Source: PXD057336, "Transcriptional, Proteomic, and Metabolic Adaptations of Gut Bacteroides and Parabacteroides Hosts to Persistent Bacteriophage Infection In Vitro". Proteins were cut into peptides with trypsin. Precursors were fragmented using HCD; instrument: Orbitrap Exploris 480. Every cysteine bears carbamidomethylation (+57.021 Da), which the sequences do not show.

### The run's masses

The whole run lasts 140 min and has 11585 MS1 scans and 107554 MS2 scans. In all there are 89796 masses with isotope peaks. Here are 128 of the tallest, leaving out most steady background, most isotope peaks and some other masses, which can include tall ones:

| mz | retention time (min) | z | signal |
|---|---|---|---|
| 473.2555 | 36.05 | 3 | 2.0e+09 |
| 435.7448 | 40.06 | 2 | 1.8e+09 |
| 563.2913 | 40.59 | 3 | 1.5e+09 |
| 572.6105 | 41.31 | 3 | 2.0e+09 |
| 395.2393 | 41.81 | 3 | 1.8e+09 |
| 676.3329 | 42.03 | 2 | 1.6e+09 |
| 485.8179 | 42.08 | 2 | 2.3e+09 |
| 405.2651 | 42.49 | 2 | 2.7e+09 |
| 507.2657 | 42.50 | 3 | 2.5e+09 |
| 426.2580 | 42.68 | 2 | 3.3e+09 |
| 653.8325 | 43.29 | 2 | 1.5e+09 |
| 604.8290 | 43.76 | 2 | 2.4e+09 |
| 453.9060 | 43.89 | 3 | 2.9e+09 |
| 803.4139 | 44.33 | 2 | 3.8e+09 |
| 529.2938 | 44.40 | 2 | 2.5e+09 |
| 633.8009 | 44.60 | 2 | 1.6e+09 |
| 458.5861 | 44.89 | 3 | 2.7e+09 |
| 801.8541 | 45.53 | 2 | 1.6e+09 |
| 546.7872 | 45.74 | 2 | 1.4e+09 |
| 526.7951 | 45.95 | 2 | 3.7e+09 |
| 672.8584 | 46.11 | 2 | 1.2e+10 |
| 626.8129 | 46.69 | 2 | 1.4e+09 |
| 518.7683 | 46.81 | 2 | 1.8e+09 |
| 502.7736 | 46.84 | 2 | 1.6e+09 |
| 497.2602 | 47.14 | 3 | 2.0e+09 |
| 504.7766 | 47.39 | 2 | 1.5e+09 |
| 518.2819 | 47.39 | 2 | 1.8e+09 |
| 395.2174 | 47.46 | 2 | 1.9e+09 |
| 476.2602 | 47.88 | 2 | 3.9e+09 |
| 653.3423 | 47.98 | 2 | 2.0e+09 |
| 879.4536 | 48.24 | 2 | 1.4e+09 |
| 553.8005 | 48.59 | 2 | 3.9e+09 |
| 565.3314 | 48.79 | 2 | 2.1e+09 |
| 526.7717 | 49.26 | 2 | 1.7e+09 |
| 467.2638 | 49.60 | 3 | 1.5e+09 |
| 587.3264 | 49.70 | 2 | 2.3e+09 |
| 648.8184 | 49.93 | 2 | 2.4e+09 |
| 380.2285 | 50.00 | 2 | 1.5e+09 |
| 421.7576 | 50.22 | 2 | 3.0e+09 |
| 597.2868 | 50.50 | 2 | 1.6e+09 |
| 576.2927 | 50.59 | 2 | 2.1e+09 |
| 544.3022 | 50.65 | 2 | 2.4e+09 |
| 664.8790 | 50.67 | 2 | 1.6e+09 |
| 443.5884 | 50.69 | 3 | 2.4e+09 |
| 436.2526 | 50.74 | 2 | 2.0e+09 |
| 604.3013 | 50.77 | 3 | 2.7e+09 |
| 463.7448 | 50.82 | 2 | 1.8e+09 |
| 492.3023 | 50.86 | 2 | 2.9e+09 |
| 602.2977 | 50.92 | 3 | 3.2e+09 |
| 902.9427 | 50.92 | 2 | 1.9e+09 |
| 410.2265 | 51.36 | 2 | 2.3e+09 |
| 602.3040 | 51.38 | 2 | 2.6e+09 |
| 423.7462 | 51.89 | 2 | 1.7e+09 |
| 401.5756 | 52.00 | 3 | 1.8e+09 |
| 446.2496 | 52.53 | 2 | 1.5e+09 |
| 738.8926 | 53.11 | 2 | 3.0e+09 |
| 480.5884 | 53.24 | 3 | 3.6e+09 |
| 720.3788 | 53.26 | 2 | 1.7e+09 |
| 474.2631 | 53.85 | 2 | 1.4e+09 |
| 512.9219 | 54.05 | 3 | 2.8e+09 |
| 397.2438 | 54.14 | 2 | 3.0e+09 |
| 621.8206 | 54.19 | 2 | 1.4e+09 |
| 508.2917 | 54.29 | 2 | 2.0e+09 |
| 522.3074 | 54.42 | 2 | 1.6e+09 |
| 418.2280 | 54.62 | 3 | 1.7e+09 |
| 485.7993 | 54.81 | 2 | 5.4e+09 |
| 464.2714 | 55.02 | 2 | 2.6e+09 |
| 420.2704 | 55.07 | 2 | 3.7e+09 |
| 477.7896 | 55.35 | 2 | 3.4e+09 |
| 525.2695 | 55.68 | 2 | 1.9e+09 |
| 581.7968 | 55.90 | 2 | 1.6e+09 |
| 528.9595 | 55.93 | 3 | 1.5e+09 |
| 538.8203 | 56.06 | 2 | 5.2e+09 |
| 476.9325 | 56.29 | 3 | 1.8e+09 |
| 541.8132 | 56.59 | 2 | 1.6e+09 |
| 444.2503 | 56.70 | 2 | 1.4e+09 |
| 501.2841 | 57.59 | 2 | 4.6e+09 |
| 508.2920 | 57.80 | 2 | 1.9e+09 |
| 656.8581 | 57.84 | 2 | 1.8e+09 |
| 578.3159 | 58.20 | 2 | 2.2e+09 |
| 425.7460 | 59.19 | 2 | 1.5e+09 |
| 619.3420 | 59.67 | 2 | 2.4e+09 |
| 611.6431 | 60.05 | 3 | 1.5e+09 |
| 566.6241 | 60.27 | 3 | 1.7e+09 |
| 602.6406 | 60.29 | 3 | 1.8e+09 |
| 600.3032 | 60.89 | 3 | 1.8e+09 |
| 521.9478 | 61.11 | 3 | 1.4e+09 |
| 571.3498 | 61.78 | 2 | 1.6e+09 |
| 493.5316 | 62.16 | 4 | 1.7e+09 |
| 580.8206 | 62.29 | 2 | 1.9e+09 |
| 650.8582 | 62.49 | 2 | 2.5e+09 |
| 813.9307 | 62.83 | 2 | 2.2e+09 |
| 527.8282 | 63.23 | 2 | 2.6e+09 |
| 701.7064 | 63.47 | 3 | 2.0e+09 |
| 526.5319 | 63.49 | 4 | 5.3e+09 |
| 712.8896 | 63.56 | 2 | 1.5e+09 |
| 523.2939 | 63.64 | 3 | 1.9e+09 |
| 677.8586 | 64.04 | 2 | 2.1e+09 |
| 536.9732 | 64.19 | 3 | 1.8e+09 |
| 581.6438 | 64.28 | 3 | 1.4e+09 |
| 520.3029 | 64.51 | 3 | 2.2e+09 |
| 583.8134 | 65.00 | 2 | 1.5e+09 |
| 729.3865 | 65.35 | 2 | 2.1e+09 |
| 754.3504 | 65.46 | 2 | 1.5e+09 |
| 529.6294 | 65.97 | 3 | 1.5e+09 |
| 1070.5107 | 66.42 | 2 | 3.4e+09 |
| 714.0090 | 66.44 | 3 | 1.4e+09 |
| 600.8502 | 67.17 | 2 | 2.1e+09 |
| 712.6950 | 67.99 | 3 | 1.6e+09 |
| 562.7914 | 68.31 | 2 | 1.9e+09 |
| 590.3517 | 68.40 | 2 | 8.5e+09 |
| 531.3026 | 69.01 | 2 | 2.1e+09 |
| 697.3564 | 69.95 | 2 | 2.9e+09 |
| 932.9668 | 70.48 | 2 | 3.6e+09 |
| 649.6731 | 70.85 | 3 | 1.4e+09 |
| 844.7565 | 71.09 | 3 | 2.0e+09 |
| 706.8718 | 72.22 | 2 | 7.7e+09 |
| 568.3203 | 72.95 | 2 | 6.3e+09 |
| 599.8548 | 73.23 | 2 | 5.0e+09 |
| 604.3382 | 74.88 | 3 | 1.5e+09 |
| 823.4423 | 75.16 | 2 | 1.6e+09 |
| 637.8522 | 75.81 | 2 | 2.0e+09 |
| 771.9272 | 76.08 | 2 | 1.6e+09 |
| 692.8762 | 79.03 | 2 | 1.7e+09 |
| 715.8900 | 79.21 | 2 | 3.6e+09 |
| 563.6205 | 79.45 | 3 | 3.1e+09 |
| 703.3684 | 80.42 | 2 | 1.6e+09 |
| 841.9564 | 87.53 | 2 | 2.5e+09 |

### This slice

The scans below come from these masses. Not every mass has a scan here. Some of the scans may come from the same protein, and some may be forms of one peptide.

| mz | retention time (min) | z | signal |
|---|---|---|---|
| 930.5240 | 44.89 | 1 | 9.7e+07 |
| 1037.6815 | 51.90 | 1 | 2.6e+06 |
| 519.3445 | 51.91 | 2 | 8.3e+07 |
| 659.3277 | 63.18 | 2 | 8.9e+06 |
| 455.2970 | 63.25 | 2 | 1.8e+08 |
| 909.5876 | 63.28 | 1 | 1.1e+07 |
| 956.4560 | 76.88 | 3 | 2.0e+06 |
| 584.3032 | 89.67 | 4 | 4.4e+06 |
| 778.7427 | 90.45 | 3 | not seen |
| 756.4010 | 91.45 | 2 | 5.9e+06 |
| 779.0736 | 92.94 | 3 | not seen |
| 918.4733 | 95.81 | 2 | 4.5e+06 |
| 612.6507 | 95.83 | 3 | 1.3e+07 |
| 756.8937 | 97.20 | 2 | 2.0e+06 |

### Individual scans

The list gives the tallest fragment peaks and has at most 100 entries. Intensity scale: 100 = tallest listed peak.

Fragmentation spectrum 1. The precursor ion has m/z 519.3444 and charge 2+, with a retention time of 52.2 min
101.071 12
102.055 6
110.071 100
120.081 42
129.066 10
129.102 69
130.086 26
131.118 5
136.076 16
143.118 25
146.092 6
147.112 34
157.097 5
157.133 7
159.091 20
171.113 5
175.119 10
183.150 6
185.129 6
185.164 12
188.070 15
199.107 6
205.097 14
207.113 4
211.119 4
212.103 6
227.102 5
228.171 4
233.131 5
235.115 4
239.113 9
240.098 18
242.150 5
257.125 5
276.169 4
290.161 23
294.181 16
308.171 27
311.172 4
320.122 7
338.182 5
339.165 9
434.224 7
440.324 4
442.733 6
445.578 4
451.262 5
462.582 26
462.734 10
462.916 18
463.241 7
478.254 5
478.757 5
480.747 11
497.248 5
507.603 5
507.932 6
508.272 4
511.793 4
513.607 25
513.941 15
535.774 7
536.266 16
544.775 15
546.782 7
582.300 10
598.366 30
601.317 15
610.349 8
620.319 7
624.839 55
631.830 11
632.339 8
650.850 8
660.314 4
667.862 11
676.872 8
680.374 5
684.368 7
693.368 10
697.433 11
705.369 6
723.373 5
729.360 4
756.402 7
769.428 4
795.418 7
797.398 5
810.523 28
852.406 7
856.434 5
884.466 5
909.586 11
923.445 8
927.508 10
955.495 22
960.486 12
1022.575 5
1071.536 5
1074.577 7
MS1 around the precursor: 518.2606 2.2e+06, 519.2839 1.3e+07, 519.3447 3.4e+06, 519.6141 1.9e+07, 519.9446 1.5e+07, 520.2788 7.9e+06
Ion assignments: y1 +R (175.12), y5 (598.37), y6 +V (697.43), y7 +I (810.52), y8 +V (909.59), b2 +KV (228.17), b4 +IV (440.32)
Proposed peptide: KVIVPLVNR (prob. 90%)
Source protein: Valine--tRNA ligase (valS, A0A412YI93, Bacteroides intestinalis)

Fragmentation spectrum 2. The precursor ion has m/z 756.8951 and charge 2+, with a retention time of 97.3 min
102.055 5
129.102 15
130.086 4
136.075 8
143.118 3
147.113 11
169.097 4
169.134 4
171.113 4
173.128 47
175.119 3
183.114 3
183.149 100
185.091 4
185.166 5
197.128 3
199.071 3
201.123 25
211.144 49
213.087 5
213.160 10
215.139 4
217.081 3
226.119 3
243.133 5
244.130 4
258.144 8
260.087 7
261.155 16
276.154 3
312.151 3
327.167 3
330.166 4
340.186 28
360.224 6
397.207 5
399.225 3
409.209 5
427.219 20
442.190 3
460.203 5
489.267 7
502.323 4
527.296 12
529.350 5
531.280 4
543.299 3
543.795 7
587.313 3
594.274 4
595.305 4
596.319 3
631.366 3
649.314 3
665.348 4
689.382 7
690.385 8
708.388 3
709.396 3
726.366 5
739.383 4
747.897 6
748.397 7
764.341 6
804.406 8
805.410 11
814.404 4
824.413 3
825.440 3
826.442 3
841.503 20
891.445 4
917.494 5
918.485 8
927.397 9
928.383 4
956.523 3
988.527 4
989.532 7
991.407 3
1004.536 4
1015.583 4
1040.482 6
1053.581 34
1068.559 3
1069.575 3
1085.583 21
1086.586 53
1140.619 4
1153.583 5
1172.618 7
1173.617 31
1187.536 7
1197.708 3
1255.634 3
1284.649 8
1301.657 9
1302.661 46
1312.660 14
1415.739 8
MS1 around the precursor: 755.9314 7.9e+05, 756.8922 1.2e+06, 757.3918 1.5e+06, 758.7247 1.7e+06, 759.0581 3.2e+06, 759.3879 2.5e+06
Ion assignments: y1 +K (147.11), y2 +E (276.15), y4 +LI (502.32), y5 +E (631.37), y7 +PL (841.50), y8 +D (956.52), y9 +P (1053.58), y9++ (527.30), y10 +S (1140.62), y11 +N(deam) (1255.63), y12 +G (1312.66), b2 +SL (201.12), b3 +G (258.14), b5 +N(deam)S (460.20), y1-H2O (129.10), y1-NH3 (130.09), b2-H2O (183.11), b5-H2O (442.19), a2 (173.13), GN(deam)S internal (260.09), PLE internal (340.19), PDPLEL internal (665.35), imm. E (102.06)
Proposed peptide: SLGN(deam)SPDPLELIEK (prob. 99%)
Source protein: Valine--tRNA ligase (valS, A0A412YI93, Bacteroides intestinalis)

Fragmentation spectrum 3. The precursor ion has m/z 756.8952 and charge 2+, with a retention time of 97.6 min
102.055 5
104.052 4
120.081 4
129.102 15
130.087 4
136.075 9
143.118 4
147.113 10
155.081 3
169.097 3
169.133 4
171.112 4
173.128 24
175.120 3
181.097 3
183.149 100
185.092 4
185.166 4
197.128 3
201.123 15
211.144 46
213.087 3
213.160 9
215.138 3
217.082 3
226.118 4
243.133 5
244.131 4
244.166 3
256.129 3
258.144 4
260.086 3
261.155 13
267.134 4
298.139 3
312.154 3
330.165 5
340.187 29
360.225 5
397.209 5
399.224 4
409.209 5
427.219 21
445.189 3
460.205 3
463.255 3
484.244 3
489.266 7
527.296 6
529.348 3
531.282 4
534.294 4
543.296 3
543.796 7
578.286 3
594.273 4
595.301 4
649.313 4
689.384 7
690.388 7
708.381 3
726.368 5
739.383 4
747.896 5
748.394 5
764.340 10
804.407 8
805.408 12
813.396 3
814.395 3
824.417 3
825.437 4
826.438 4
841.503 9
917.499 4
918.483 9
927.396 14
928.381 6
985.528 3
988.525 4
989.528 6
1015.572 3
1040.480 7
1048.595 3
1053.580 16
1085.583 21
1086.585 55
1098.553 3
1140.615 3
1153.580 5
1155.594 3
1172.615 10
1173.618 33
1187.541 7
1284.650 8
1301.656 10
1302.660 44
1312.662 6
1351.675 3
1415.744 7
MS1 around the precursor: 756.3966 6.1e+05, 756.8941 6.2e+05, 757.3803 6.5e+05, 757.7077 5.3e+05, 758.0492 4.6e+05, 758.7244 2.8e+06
The same precursor as scan 2 and at about the same time. Recurring here: scan 2's b3, b5, y1, y7, y9, y9++, y10 and y12.
Ion assignments: y1 +K (147.11), y7 (841.50), y9 +PD (1053.58), y9++ (527.30), y10 +S (1140.62), y12 +GN(deam) (1312.66), b2 +SL (201.12), b3 +G (258.14), b5 +N(deam)S (460.21), y1-H2O (129.10), y1-NH3 (130.09), a2 (173.13), p-H2O++ (747.90), imm. E (102.06), p-H2O++ isotope (748.39)
Proposed peptide: SLGN(deam)SPDPLELIEK (prob. 60%)
Source protein: Valine--tRNA ligase (valS, A0A412YI93, Bacteroides intestinalis), if the peptide is right

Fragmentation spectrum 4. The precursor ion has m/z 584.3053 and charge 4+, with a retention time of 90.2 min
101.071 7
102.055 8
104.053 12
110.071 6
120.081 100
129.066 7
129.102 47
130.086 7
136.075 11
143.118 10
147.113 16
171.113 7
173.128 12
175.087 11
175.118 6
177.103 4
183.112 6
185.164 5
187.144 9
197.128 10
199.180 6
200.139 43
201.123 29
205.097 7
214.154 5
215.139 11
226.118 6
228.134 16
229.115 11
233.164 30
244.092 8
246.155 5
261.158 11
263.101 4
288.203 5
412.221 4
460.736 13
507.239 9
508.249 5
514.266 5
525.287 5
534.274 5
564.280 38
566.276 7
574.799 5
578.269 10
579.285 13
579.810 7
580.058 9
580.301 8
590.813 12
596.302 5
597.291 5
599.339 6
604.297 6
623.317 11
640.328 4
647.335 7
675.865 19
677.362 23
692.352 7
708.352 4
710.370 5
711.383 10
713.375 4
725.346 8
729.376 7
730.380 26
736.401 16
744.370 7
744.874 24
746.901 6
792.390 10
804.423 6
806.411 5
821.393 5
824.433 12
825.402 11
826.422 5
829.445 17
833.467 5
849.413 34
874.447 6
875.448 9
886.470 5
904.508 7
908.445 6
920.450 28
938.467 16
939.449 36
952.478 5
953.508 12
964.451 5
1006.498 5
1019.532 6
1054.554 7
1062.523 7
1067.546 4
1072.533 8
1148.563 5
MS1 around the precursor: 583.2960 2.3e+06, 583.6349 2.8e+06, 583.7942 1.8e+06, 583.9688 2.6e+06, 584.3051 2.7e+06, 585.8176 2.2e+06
Ion assignments: y1 +K (147.11), y2 +N (261.16), y5 +AYT (596.30), y6 +E (725.35), y9 +DKV (1067.55), y9++ (534.27), y10++ +L (590.81), y12++ +GL (675.87), y13++ +A (711.38), y14++ +A (746.90), y15++ +D (804.42), y1-H2O (129.10), y1-NH3 (130.09), y7-H2O (806.41), b5-NH3 (597.29), b6-NH3 (710.37), b7-NH3 (825.40), a1 (101.07), a2 (214.15), p-H2O++++ (579.81), p-NH3++++ (580.06), imm. E (102.06), imm. Y (136.08)
Proposed peptide: QIEKDLDAAGLLDKVEAYTNK (prob. 90%)
Source protein: Valine--tRNA ligase (valS, A0A412YI93, Bacteroides intestinalis)
Probable co-eluting peptide: IKVEEMVAGDIGCTVK/3 at m/z 583.63, with y5 (564.28), b5 (599.34), y6 (677.36), b6 (730.38), y7 (792.39), b7 (829.45), y8 (849.41), y9 (920.45), b10 (1072.53)

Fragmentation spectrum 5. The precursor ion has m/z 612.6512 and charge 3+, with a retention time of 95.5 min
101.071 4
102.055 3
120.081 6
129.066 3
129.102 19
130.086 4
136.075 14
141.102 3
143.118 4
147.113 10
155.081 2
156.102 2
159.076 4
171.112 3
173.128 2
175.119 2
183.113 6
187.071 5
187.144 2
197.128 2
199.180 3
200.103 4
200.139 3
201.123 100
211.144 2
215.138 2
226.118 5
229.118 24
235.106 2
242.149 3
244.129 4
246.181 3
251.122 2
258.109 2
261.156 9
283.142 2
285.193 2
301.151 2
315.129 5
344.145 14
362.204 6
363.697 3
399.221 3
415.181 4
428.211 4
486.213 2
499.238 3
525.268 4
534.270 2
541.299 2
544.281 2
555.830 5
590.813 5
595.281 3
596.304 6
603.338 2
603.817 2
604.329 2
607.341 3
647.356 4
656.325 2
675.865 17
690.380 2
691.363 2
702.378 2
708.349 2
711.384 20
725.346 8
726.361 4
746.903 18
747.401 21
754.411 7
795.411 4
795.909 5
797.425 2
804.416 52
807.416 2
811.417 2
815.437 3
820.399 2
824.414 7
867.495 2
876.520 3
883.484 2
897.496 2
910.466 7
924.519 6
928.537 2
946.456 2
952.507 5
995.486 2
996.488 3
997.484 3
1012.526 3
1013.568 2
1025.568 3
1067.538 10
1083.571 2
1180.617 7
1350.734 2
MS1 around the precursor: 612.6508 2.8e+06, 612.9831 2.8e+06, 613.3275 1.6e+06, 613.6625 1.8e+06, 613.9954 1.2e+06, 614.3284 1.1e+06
Relative to scan 4, this peptide measures about 498.26 Da lighter. Shared peaks include scan 4's y6, y9, y9++, y10++, y12++, y13++, y14++ and y15++.
Ion assignments: y1 +K (147.11), y2 +N (261.16), y3 +T (362.20), y4 +Y (525.27), y5 +A (596.30), y6 +E (725.35), y7 +V (824.41), y8 +K (952.51), y9 +D (1067.54), y9++ (534.27), y10 +L (1180.62), y10++ (590.81), y11++ +L (647.36), y12 +G (1350.73), y12++ (675.87), y13++ +A (711.38), y14++ +A (746.90), y15++ +D (804.42), b2 +DL (229.12), b3 +D (344.15), b4 +A (415.18), b5 +A (486.21), b7 +GL (656.33), b10 +LDK (1012.53), y1-H2O (129.10), y1-NH3 (130.09), y2-NH3 (244.13), y13-H2O++ (702.38), y15-H2O++ (795.41), y15-NH3++ (795.91), a2 (201.12), AG-CO internal (101.07), AG internal (129.07), GL-CO internal (143.12), DA-CO internal (159.08), GL internal (171.11), DA internal (187.07), AAG internal (200.10), AY internal (235.11), AGL internal (242.15), DAA internal (258.11), DAAG internal (315.13), GLLD internal (399.22), imm. E (102.06), imm. Y (136.08)
Proposed peptide: DLDAAGLLDKVEAYTNK (prob. 99%)
Source protein: Valine--tRNA ligase (valS, A0A412YI93, Bacteroides intestinalis)
Probable co-eluting peptide: M(ox)LSPVLSALYGSSLQQK/3 at m/z 613.33, with b5 (544.28), y6 (690.38), y7 (747.40), b8 (815.44), y8 (910.47)

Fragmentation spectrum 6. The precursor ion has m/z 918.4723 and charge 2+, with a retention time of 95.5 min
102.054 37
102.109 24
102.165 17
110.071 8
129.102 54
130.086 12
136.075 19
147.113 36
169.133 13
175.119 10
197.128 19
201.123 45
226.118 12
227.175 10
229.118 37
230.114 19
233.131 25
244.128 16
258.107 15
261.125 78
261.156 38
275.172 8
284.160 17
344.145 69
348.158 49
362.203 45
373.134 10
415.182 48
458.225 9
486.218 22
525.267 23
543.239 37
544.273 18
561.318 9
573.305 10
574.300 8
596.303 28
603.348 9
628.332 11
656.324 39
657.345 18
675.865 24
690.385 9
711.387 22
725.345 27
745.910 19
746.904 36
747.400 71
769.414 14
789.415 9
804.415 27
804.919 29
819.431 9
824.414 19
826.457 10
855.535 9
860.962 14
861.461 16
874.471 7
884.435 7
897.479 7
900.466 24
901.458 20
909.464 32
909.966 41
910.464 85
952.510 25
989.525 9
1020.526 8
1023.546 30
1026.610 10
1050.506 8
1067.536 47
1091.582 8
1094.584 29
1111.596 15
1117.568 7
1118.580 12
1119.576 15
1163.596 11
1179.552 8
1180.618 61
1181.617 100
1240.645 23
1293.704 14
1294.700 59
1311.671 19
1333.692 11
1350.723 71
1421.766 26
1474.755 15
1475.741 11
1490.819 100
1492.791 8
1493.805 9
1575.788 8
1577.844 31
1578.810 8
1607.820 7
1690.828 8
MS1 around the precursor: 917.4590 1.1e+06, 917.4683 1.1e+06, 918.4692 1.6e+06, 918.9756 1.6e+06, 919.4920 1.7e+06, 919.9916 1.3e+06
The same neutral mass as scan 5, at another charge and at about the same time. Shared peaks include that scan's y8, y9, y10, y12, y12++, y13++, y14++ and y15++.
Ion assignments: y1 +K (147.11), y2 +N (261.16), y3 +T (362.20), y4 +Y (525.27), y5 +A (596.30), y6 +E (725.35), y7 +V (824.41), y8 +K (952.51), y9 +D (1067.54), y10 +L (1180.62), y11 +L (1293.70), y12 +G (1350.72), y12++ (675.87), y13 +A (1421.77), y13++ (711.39), y14 +A (1492.79), y14++ (746.90), y15 +D (1607.82), y15++ (804.42), y16++ +L (860.96), b2 +DL (229.12), b3 +D (344.15), b4 +A (415.18), b5 +A (486.22), b6 +G (543.24), b7 +L (656.32), b8 +L (769.41), b9 +D (884.44), b11 +KV (1111.60), b12 +E (1240.65), b13 +A (1311.67), b15 +YT (1575.79), y1-H2O (129.10), y1-NH3 (130.09), y2-NH3 (244.13), y9-NH3 (1050.51), y10-NH3 (1163.60), y12-NH3 (1333.69), a2 (201.12), a5 (458.23), a7 (628.33), p-H2O++ (909.46), p-NH3++ (909.97), LL internal (227.18), DAA internal (258.11), imm. E (102.05), imm. Y (136.08), y15++ isotope (804.92), y16++ isotope (861.46), p-NH3++ isotope (910.46), y14 isotope (1493.81)
Proposed peptide: DLDAAGLLDKVEAYTNK (prob. 99%)
Source protein: Valine--tRNA ligase (valS, A0A412YI93, Bacteroides intestinalis)

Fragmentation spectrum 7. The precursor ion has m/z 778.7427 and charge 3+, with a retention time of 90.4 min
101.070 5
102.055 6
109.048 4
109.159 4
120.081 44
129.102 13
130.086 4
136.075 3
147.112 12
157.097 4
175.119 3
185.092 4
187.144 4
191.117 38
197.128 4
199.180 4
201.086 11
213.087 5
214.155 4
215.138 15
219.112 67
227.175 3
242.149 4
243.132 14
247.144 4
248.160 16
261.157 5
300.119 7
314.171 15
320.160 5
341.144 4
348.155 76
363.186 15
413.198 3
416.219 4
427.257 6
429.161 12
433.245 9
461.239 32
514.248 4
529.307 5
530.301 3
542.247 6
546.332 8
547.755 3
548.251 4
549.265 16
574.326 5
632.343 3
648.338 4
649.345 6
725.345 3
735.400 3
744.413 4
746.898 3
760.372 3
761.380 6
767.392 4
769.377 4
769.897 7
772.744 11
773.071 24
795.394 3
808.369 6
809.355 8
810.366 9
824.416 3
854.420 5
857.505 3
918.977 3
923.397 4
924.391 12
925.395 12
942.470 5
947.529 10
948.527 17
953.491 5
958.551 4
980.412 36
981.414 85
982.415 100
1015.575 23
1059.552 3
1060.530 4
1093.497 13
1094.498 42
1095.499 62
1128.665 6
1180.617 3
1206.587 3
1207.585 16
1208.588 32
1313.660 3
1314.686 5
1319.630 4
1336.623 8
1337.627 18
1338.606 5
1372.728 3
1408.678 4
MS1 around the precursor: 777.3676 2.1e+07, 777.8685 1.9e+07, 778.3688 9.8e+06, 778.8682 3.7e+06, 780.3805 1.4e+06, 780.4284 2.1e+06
The same neutral mass as scan 4, at another charge and at about the same time. The peaks in common include scan 4's y1, y2, y6 and y14++.
Ion assignments: y1 +K (147.11), y2 +N (261.16), y6 (725.35), y7 +V (824.42), y10 +LDK (1180.62), y14++ (746.90), b2 +QI (242.15), y1-H2O (129.10), y1-NH3 (130.09), b7-NH3++ (413.20), a1 (101.07), a2 (214.16), p-H2O+++ (772.74), p-NH3+++ (773.07), imm. E (102.06), imm. Y (136.08)
Proposed peptide: QIEKDLDAAGLLDKVEAYTNK (prob. 90%)
Source protein: Valine--tRNA ligase (valS, A0A412YI93, Bacteroides intestinalis)
Probable co-eluting peptide: FAELLGDCVWDTK/2 at m/z 777.37, with b2 (219.11), y2 (248.16), b3 (348.16), y3 (363.19), b4 (461.24), y4 (549.27), b5 (574.33), y5 (648.34), y6 (808.37), y7 (923.40), y8 (980.41), y9 (1093.50), y10 (1206.59)

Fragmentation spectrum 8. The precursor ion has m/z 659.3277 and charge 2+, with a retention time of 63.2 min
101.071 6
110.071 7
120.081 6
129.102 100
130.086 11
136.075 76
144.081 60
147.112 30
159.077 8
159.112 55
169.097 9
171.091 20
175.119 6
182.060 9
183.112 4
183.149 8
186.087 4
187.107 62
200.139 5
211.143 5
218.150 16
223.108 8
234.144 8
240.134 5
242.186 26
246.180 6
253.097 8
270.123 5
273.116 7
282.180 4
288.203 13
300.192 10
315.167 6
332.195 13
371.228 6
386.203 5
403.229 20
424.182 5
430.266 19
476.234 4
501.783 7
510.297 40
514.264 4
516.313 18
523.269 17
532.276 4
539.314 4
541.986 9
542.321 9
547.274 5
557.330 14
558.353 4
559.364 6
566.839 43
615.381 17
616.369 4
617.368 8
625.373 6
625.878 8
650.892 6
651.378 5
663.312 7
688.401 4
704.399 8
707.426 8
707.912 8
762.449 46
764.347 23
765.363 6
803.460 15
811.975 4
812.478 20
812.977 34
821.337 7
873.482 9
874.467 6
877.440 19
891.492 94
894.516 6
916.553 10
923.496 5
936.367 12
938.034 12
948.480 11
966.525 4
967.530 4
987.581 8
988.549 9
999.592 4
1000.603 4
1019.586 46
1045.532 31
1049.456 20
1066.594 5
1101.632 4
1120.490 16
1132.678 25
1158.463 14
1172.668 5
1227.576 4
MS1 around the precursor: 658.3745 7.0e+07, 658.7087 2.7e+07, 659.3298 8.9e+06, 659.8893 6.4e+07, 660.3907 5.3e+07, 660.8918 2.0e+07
Ion assignments: y1 +R (175.12), y2 +L (288.20), y3 +D (403.23), y4 +E (532.28), y5 +M (663.31), y6 +T (764.35), y7 +L (877.44), y8 +A (948.48), y9 +P (1045.53), y9++ (523.27), b2 +TG (159.08), b3 +N (273.12), y3-NH3 (386.20), y4-H2O (514.26), b5-NH3 (424.18)
Proposed peptide: TGNPALTMEDLR (prob. 90%)
Source protein: Valine--tRNA ligase (valS, A0A412YI93, Bacteroides intestinalis)
Probable co-eluting peptide: SVLKEFVLANAK/2 at m/z 659.89, with y1 (147.11), b2 (187.11), y2 (218.15), b3 (300.19), y5 (516.31), b5 (557.33), y6 (615.38), b6 (704.40), y7 (762.45), b7 (803.46), y8 (891.49), b8 (916.55), b9 (987.58), y9 (1019.59), b10 (1101.63), y10 (1132.68), b11 (1172.67)

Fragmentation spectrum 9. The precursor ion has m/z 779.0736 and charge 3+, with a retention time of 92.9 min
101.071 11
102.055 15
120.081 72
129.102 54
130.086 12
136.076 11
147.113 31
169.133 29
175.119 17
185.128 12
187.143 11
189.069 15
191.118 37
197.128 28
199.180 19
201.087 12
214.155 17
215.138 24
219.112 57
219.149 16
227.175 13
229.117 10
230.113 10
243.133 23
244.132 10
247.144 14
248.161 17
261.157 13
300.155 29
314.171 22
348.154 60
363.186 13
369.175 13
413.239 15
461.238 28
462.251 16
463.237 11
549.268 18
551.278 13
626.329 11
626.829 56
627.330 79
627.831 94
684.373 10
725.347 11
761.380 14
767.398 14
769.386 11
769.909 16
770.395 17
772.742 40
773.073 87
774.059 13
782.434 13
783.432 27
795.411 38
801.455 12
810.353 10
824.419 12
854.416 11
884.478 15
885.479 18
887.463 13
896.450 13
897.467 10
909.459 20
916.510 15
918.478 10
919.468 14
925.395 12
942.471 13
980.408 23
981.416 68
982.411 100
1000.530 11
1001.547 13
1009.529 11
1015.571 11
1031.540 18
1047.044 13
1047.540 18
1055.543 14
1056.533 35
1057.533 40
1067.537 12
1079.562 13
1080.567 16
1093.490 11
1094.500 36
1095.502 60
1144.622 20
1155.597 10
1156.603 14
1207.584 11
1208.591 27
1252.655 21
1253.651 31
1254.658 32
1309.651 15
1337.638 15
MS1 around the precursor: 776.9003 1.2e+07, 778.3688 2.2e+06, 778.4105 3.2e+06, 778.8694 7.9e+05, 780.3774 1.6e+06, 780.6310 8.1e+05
Against scan 7, this peptide measures about 0.99 Da heavier. Shared peaks include scan 7's y1, y2, y6 and y7.
Ion assignments: y1 +K (147.11), y2 +N (261.16), y6 (725.35), y7 +V (824.42), y9 +DK (1067.54), y17++ (918.48), y19++ +EK (1047.04), b2 +Q(deam)I (243.13), b11 (1155.60), y1-H2O (129.10), y1-NH3 (130.09), y2-NH3 (244.13), y15-H2O++ (795.41), y17-H2O++ (909.46), b8-H2O (896.45), b12-NH3++ (626.33), b17-NH3++ (897.47), a1 (102.06), a2 (215.14), p-H2O+++ (773.07), imm. Y (136.08), y19++ isotope (1047.54), b11 isotope (1156.60)
Proposed peptide: Q(deam)IEKDLDAAGLLDKVEAYTNK (prob. 75%)
Source protein: Valine--tRNA ligase (valS, A0A412YI93, Bacteroides intestinalis), if the peptide is right

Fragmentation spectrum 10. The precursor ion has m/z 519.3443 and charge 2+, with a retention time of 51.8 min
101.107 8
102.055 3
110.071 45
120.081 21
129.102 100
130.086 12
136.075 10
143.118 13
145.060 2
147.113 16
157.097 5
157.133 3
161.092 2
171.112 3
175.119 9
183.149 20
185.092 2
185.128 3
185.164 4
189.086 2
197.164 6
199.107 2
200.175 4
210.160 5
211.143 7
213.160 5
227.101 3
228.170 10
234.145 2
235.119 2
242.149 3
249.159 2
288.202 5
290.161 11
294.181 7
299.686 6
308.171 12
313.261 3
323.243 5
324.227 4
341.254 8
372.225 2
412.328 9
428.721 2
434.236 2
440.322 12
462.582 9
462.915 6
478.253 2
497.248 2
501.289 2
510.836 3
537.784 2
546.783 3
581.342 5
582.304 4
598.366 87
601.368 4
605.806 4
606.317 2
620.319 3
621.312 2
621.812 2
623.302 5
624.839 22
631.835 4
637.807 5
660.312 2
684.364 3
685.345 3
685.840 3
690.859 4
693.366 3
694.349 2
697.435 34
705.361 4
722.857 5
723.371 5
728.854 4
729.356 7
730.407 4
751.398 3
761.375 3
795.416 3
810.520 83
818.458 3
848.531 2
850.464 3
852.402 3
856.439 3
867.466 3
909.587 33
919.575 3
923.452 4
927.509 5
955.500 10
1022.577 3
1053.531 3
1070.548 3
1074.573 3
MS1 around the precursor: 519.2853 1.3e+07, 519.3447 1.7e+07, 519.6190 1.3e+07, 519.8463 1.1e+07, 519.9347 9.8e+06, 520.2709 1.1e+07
The same precursor as scan 1 and at about the same time. Shared peaks include scan 1's b2, b4, y1, y5, y6, y7 and y8.
Ion assignments: y1 +R (175.12), y5 (598.37), y5++ (299.69), y6 +V (697.44), y7 +I (810.52), y8 +V (909.59), b2 +KV (228.17), b3 +I (341.25), b4 +V (440.32), y5-NH3 (581.34), b2-H2O (210.16), b2-NH3 (211.14), b3-H2O (323.24), b3-NH3 (324.23), a1 (101.11), a2 (200.18), a3 (313.26), a4 (412.33), p-NH3++ (510.84)
Proposed peptide: KVIVPLVNR (prob. 99%)
Source protein: Valine--tRNA ligase (valS, A0A412YI93, Bacteroides intestinalis)
Probable co-eluting peptide: IGIGM(ox)GYVKPEYSK/3 at m/z 519.93, with y1 (147.11), b2 (171.11), y2 (234.15), y5 (623.30), y6 (751.40), y7 (850.46), y9 (1070.55)

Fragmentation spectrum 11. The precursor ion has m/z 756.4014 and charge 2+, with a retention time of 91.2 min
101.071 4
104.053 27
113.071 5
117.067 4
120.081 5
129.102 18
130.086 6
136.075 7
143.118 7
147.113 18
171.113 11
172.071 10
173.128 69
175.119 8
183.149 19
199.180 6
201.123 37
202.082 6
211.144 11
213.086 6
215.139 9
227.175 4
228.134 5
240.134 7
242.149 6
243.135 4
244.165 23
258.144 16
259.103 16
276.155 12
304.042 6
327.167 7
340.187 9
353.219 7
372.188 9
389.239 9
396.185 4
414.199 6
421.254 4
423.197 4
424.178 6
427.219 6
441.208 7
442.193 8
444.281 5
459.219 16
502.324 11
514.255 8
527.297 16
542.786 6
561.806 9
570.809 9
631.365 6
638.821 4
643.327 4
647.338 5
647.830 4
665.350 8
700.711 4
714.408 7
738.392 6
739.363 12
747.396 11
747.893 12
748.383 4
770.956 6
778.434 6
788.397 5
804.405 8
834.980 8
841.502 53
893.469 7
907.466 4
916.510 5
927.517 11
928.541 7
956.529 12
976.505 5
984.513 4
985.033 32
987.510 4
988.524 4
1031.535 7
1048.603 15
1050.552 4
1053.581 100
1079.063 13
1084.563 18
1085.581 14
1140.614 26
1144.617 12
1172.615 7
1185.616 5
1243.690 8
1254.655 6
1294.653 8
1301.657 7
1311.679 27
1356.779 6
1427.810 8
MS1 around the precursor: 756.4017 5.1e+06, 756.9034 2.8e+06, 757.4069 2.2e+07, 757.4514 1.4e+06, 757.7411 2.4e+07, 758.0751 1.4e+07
Relative to scan 2, this peptide measures about 0.99 Da lighter. The peaks in common include that scan's y2, y4, y5, y7, y8, y9, y9++ and y10. Moved by the same mass: that scan's b5 to 459.22, y11 to 1254.66, y12 to 1311.68.
Ion assignments: y1 +K (147.11), y2 +E (276.16), y3 +I (389.24), y4 +L (502.32), y5 +E (631.37), y7 +PL (841.50), y7++ (421.25), y8 +D (956.53), y9 +P (1053.58), y9++ (527.30), y10 +S (1140.61), y10++ (570.81), y11 +N (1254.66), y12 +G (1311.68), b2 +SL (201.12), b3 +G (258.14), b4 +N (372.19), b5 +S (459.22), y1-H2O (129.10), y1-NH3 (130.09), y10-H2O++ (561.81), y12-NH3 (1294.65), y12-H2O++ (647.34), y12-NH3++ (647.83), b3-H2O (240.13), b5-H2O (441.21), b5-NH3 (442.19), a2 (173.13), p-H2O++ (747.40), p-NH3++ (747.89), LG-CO internal (143.12), LG internal (171.11), GN internal (172.07), PL-CO internal (183.15), LI-CO internal (199.18), NS internal (202.08), PL internal (211.14), PD internal (213.09), LE-CO internal (215.14), LI internal (227.18), LE internal (243.14), GNS internal (259.10), PLE internal (340.19), PDPLEL internal (665.35)
Proposed peptide: SLGNSPDPLELIEK (prob. 99%)
Source protein: Valine--tRNA ligase (valS, A0A412YI93, Bacteroides intestinalis)

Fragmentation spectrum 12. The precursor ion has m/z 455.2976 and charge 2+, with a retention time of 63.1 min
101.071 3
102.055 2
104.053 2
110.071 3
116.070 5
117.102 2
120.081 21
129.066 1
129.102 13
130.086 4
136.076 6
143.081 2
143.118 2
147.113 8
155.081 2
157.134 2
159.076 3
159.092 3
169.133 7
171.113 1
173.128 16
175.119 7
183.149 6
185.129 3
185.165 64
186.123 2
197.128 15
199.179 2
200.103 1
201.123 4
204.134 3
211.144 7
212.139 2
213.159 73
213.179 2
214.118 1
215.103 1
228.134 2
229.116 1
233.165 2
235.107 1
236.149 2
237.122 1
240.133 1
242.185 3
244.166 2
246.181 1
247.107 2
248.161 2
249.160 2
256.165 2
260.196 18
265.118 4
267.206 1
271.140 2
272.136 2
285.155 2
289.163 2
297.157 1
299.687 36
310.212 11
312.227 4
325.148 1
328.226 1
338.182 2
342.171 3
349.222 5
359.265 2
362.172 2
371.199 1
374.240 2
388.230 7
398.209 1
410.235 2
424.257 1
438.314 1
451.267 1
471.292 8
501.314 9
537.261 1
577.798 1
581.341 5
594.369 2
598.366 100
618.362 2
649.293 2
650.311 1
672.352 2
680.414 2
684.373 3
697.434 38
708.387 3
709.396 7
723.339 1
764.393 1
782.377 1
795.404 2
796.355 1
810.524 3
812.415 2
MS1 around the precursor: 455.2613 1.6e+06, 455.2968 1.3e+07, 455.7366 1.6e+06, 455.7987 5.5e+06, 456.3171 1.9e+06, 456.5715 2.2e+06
Compared with scan 10, the neutral mass is about 128.09 Da lighter. The peaks in common include that scan's y1, y5, y5++, y6 and y7. Shifted by that mass: that scan's b3 to 213.16 (b2 here), b4 to 312.23 (b3 here).
Ion assignments: y1 +R (175.12), y2 +N (289.16), y3 +V (388.23), y4 +L (501.31), y5 +P (598.37), y5++ (299.69), y6 +V (697.43), y6++ (349.22), y7 +I (810.52), b2 +VI (213.16), b3 +V (312.23), y2-NH3 (272.14), y5-NH3 (581.34), y6-NH3 (680.41), a2 (185.17), VP-CO internal (169.13), PL-CO internal (183.15), VN-CO internal (186.12), VP internal (197.13), PL internal (211.14), VN internal (214.12), IVP internal (310.21), PLVN internal (424.26)
Proposed peptide: VIVPLVNR (prob. 99%)
Source protein: Valine--tRNA ligase (valS, A0A412YI93, Bacteroides intestinalis)

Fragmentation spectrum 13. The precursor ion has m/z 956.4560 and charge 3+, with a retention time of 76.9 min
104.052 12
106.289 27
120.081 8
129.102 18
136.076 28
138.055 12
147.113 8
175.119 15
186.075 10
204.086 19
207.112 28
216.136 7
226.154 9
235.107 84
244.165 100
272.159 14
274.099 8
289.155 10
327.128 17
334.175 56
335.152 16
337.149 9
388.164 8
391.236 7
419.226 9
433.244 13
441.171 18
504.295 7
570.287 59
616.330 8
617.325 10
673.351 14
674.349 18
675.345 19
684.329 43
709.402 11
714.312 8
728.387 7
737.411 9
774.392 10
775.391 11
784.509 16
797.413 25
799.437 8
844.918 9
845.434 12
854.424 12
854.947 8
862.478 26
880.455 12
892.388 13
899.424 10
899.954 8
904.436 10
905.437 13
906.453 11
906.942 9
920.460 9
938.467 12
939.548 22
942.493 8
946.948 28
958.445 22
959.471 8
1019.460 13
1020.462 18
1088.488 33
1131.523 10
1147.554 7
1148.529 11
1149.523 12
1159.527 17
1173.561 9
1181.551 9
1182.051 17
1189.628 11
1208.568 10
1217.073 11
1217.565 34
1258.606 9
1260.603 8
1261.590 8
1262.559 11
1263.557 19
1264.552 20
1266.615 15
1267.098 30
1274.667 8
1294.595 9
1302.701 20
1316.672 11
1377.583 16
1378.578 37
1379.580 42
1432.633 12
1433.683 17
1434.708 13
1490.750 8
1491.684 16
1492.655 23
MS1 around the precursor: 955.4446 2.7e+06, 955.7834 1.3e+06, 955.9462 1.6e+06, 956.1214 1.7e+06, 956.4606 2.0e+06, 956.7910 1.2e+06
Ion assignments: y1 +K (147.11), y2 +P (244.17), y5 +PND (570.29), y6 +N (684.33), y7 +I (797.41), y9 +MC (1088.49), y10 +A (1159.53), y13 +GDT (1432.63), y21++ (1181.55), y22++ +A (1217.07), y23++ +V (1266.62), b2 +YA (235.11), b3 +V (334.18), b4 +V (433.24), b8 (862.48), b11 +PET (1189.63), b12 +I (1302.70), b14 +MG (1490.75), b21++ (1148.53), y1-H2O (129.10), y2-H2O (226.15), y22-NH3++ (1208.57), b9-NH3 (942.49), b16-H2O++ (844.92), a2 (207.11), VAT internal (272.16), PND internal (327.13), CIN internal (388.16), NPND internal (441.17), imm. M (104.05), imm. Y (136.08), y21++ isotope (1182.05), y22++ isotope (1217.57)
Proposed peptide: YAVVATTRPETIMGDTAMCINPNDPK selected as M+2 (prob. 99%)
Source protein: Valine--tRNA ligase (valS, A0A412YI93, Bacteroides intestinalis)

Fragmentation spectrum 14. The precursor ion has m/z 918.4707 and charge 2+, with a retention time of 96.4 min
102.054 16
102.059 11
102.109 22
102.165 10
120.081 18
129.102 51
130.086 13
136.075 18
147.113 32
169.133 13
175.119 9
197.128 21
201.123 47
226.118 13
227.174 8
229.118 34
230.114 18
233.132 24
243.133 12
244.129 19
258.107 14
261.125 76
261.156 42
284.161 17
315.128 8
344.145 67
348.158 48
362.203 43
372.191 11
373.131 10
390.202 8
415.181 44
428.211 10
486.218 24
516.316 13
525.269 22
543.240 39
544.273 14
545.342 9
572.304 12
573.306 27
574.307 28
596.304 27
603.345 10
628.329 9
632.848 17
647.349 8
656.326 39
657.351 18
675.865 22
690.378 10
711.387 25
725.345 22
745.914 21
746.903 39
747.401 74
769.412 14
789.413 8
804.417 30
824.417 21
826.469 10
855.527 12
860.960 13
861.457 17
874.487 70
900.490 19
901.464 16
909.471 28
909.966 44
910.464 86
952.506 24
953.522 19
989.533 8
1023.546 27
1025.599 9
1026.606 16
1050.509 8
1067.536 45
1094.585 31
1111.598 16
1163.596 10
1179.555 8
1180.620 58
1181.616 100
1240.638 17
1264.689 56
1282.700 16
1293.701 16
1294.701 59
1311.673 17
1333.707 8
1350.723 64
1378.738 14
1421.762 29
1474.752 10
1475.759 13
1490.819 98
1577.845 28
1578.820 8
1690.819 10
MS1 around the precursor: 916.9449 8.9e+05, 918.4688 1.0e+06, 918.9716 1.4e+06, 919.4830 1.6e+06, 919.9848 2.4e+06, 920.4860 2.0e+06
The same precursor as scan 6. Recurring here: scan 6's y11, y12, y12++, y13, y13++, y14++, y15++ and y16++.
Ion assignments: y1 +K (147.11), y2 +N (261.16), y3 +T (362.20), y4 +Y (525.27), y5 +A (596.30), y6 +E (725.35), y7 +V (824.42), y8 +K (952.51), y9 +D (1067.54), y10 +L (1180.62), y11 +L (1293.70), y11++ (647.35), y12 +G (1350.72), y12++ (675.87), y13 +A (1421.76), y13++ (711.39), y14++ +A (746.90), y15++ +D (804.42), y16++ +L (860.96), b2 +DL (229.12), b3 +D (344.15), b4 +A (415.18), b5 +A (486.22), b6 +G (543.24), b7 +L (656.33), b8 +L (769.41), b11 +DKV (1111.60), b12 +E (1240.64), b13 +A (1311.67), b14 +Y (1474.75), y1-H2O (129.10), y1-NH3 (130.09), y2-NH3 (244.13), y9-NH3 (1050.51), y10-NH3 (1163.60), y12-NH3 (1333.71), y14-NH3 (1475.76), a2 (201.12), a7 (628.33), p-H2O++ (909.47), p-NH3++ (909.97), LL internal (227.17), DAA internal (258.11), DAAG internal (315.13), imm. E (102.05), imm. Y (136.08), y16++ isotope (861.46), p-NH3++ isotope (910.46)
Proposed peptide: DLDAAGLLDKVEAYTNK (prob. 99%)
Source protein: Valine--tRNA ligase (valS, A0A412YI93, Bacteroides intestinalis)

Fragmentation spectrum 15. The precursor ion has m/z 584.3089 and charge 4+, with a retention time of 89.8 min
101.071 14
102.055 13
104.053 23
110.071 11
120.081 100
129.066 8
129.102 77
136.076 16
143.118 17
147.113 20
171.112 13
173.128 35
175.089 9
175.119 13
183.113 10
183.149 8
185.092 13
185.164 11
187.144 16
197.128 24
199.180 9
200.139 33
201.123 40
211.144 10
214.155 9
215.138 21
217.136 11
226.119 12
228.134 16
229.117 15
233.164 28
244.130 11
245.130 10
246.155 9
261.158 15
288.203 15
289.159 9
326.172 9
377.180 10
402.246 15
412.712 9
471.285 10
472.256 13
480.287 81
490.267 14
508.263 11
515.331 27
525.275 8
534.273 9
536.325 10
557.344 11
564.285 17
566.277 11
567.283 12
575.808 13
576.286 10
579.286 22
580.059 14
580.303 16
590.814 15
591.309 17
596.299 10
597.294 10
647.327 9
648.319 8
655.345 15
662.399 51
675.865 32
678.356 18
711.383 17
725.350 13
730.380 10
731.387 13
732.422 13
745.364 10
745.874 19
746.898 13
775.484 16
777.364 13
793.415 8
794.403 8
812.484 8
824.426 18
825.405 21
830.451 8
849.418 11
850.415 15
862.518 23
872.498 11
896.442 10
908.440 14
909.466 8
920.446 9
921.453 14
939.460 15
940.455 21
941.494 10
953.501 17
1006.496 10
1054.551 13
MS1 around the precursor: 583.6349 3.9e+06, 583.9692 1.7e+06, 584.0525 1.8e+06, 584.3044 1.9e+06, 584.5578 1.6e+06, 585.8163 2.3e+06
Same neutral mass as scan 7, at another charge. Shared peaks include that scan's y1, y2, y6, y7 and y14++.
Ion assignments: y1 +K (147.11), y2 +N (261.16), y4 +YT (525.28), y5 +A (596.30), y6 +E (725.35), y7 +V (824.43), y7++ (412.71), y9++ +DK (534.27), y10++ +L (590.81), y12++ +GL (675.87), y13++ +A (711.38), y14++ +A (746.90), y18+++ (655.35), b16+++ (580.30), y1-H2O (129.10), y2-NH3 (244.13), y5-NH3 (579.29), y17-H2O++ (909.47), b5-NH3 (597.29), b7-NH3 (825.41), b8-NH3 (896.44), a1 (101.07), a2 (214.16), p-NH3++++ (580.06), imm. E (102.06), imm. Y (136.08)
Proposed peptide: QIEKDLDAAGLLDKVEAYTNK (prob. 99%)
Source protein: Valine--tRNA ligase (valS, A0A412YI93, Bacteroides intestinalis)
Probable co-eluting peptide: IKVEEMVAGDIGCTVK/3 at m/z 583.63, with y5 (564.29), b6 (730.38), y8 (849.42), y9 (920.45)

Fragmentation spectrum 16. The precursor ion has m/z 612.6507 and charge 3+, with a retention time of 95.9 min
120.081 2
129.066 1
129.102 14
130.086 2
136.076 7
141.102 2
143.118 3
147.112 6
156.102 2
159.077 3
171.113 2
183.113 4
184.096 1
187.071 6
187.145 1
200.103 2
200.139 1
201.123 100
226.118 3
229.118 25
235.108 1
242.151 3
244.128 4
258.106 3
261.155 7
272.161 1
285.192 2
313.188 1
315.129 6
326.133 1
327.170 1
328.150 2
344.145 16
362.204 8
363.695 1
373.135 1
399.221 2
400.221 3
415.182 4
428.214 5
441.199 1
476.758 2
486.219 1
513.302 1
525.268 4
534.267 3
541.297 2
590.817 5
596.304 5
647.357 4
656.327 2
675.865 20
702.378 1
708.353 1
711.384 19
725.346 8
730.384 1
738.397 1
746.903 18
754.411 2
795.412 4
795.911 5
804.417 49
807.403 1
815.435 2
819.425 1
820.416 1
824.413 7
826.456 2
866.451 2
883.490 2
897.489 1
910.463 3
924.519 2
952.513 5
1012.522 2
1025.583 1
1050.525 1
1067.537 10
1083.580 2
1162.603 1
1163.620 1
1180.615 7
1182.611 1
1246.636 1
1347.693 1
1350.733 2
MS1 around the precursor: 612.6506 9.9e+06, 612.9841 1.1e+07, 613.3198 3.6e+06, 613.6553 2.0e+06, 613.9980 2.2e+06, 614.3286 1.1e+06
The same neutral mass as scan 6, in a different charge state and at about the same time. The peaks in common include scan 6's y8, y9, y10, y12, y12++, y13++, y14++ and y15++.
Ion assignments: y1 +K (147.11), y2 +N (261.16), y3 +T (362.20), y4 +Y (525.27), y5 +A (596.30), y6 +E (725.35), y7 +V (824.41), y8 +K (952.51), y8++ (476.76), y9 +D (1067.54), y9++ (534.27), y10 +L (1180.62), y10++ (590.82), y11++ +L (647.36), y12 +G (1350.73), y12++ (675.87), y13++ +A (711.38), y14++ +A (746.90), y15++ +D (804.42), b2 +DL (229.12), b3 +D (344.15), b4 +A (415.18), b5 +A (486.22), b7 +GL (656.33), b10 +LDK (1012.52), y1-H2O (129.10), y1-NH3 (130.09), y2-NH3 (244.13), y10-H2O (1162.60), y13-H2O++ (702.38), y14-NH3++ (738.40), y15-H2O++ (795.41), y15-NH3++ (795.91), b3-H2O (326.13), a2 (201.12), AG internal (129.07), GL-CO internal (143.12), DA-CO internal (159.08), GL internal (171.11), DA internal (187.07), AAG internal (200.10), AY internal (235.11), AGL internal (242.15), DAA internal (258.11), AAGL internal (313.19), DAAG internal (315.13), GLLD internal (399.22), imm. Y (136.08)
Proposed peptide: DLDAAGLLDKVEAYTNK (prob. 99%)
Source protein: Valine--tRNA ligase (valS, A0A412YI93, Bacteroides intestinalis)

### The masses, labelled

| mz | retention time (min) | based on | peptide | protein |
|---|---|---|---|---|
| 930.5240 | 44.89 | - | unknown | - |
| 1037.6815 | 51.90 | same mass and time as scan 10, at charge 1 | KVIVPLVNR | valS |
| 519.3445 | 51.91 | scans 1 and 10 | KVIVPLVNR | valS |
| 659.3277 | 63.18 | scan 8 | TGNPALTMEDLR | valS |
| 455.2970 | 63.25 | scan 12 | VIVPLVNR | valS |
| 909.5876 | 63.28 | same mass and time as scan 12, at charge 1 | VIVPLVNR | valS |
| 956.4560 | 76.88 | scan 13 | YAVVATTRPETIMGDTAMCINPNDPK selected as M+2 | valS |
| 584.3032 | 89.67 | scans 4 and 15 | QIEKDLDAAGLLDKVEAYTNK | valS |
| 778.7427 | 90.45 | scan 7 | QIEKDLDAAGLLDKVEAYTNK | valS |
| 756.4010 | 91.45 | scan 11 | SLGNSPDPLELIEK | valS |
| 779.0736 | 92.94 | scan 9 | Q(deam)IEKDLDAAGLLDKVEAYTNK (uncertain) | valS, if the peptide is right |
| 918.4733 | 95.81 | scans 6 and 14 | DLDAAGLLDKVEAYTNK | valS |
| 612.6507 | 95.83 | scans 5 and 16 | DLDAAGLLDKVEAYTNK | valS |
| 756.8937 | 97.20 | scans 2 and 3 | SLGN(deam)SPDPLELIEK | valS |

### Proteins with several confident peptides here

- Scans 1, 2, 4, 5, 6, 7, 8, 10, 11, 12, 13, 14, 15 and 16: 7 peptides of Valine--tRNA ligase (valS, A0A412YI93, Bacteroides intestinalis). These scans cover residues 212-237, 245-253, 321-341, 440-451 and 538-551 of its 877 residues. Scans 3 and 9 may belong here too.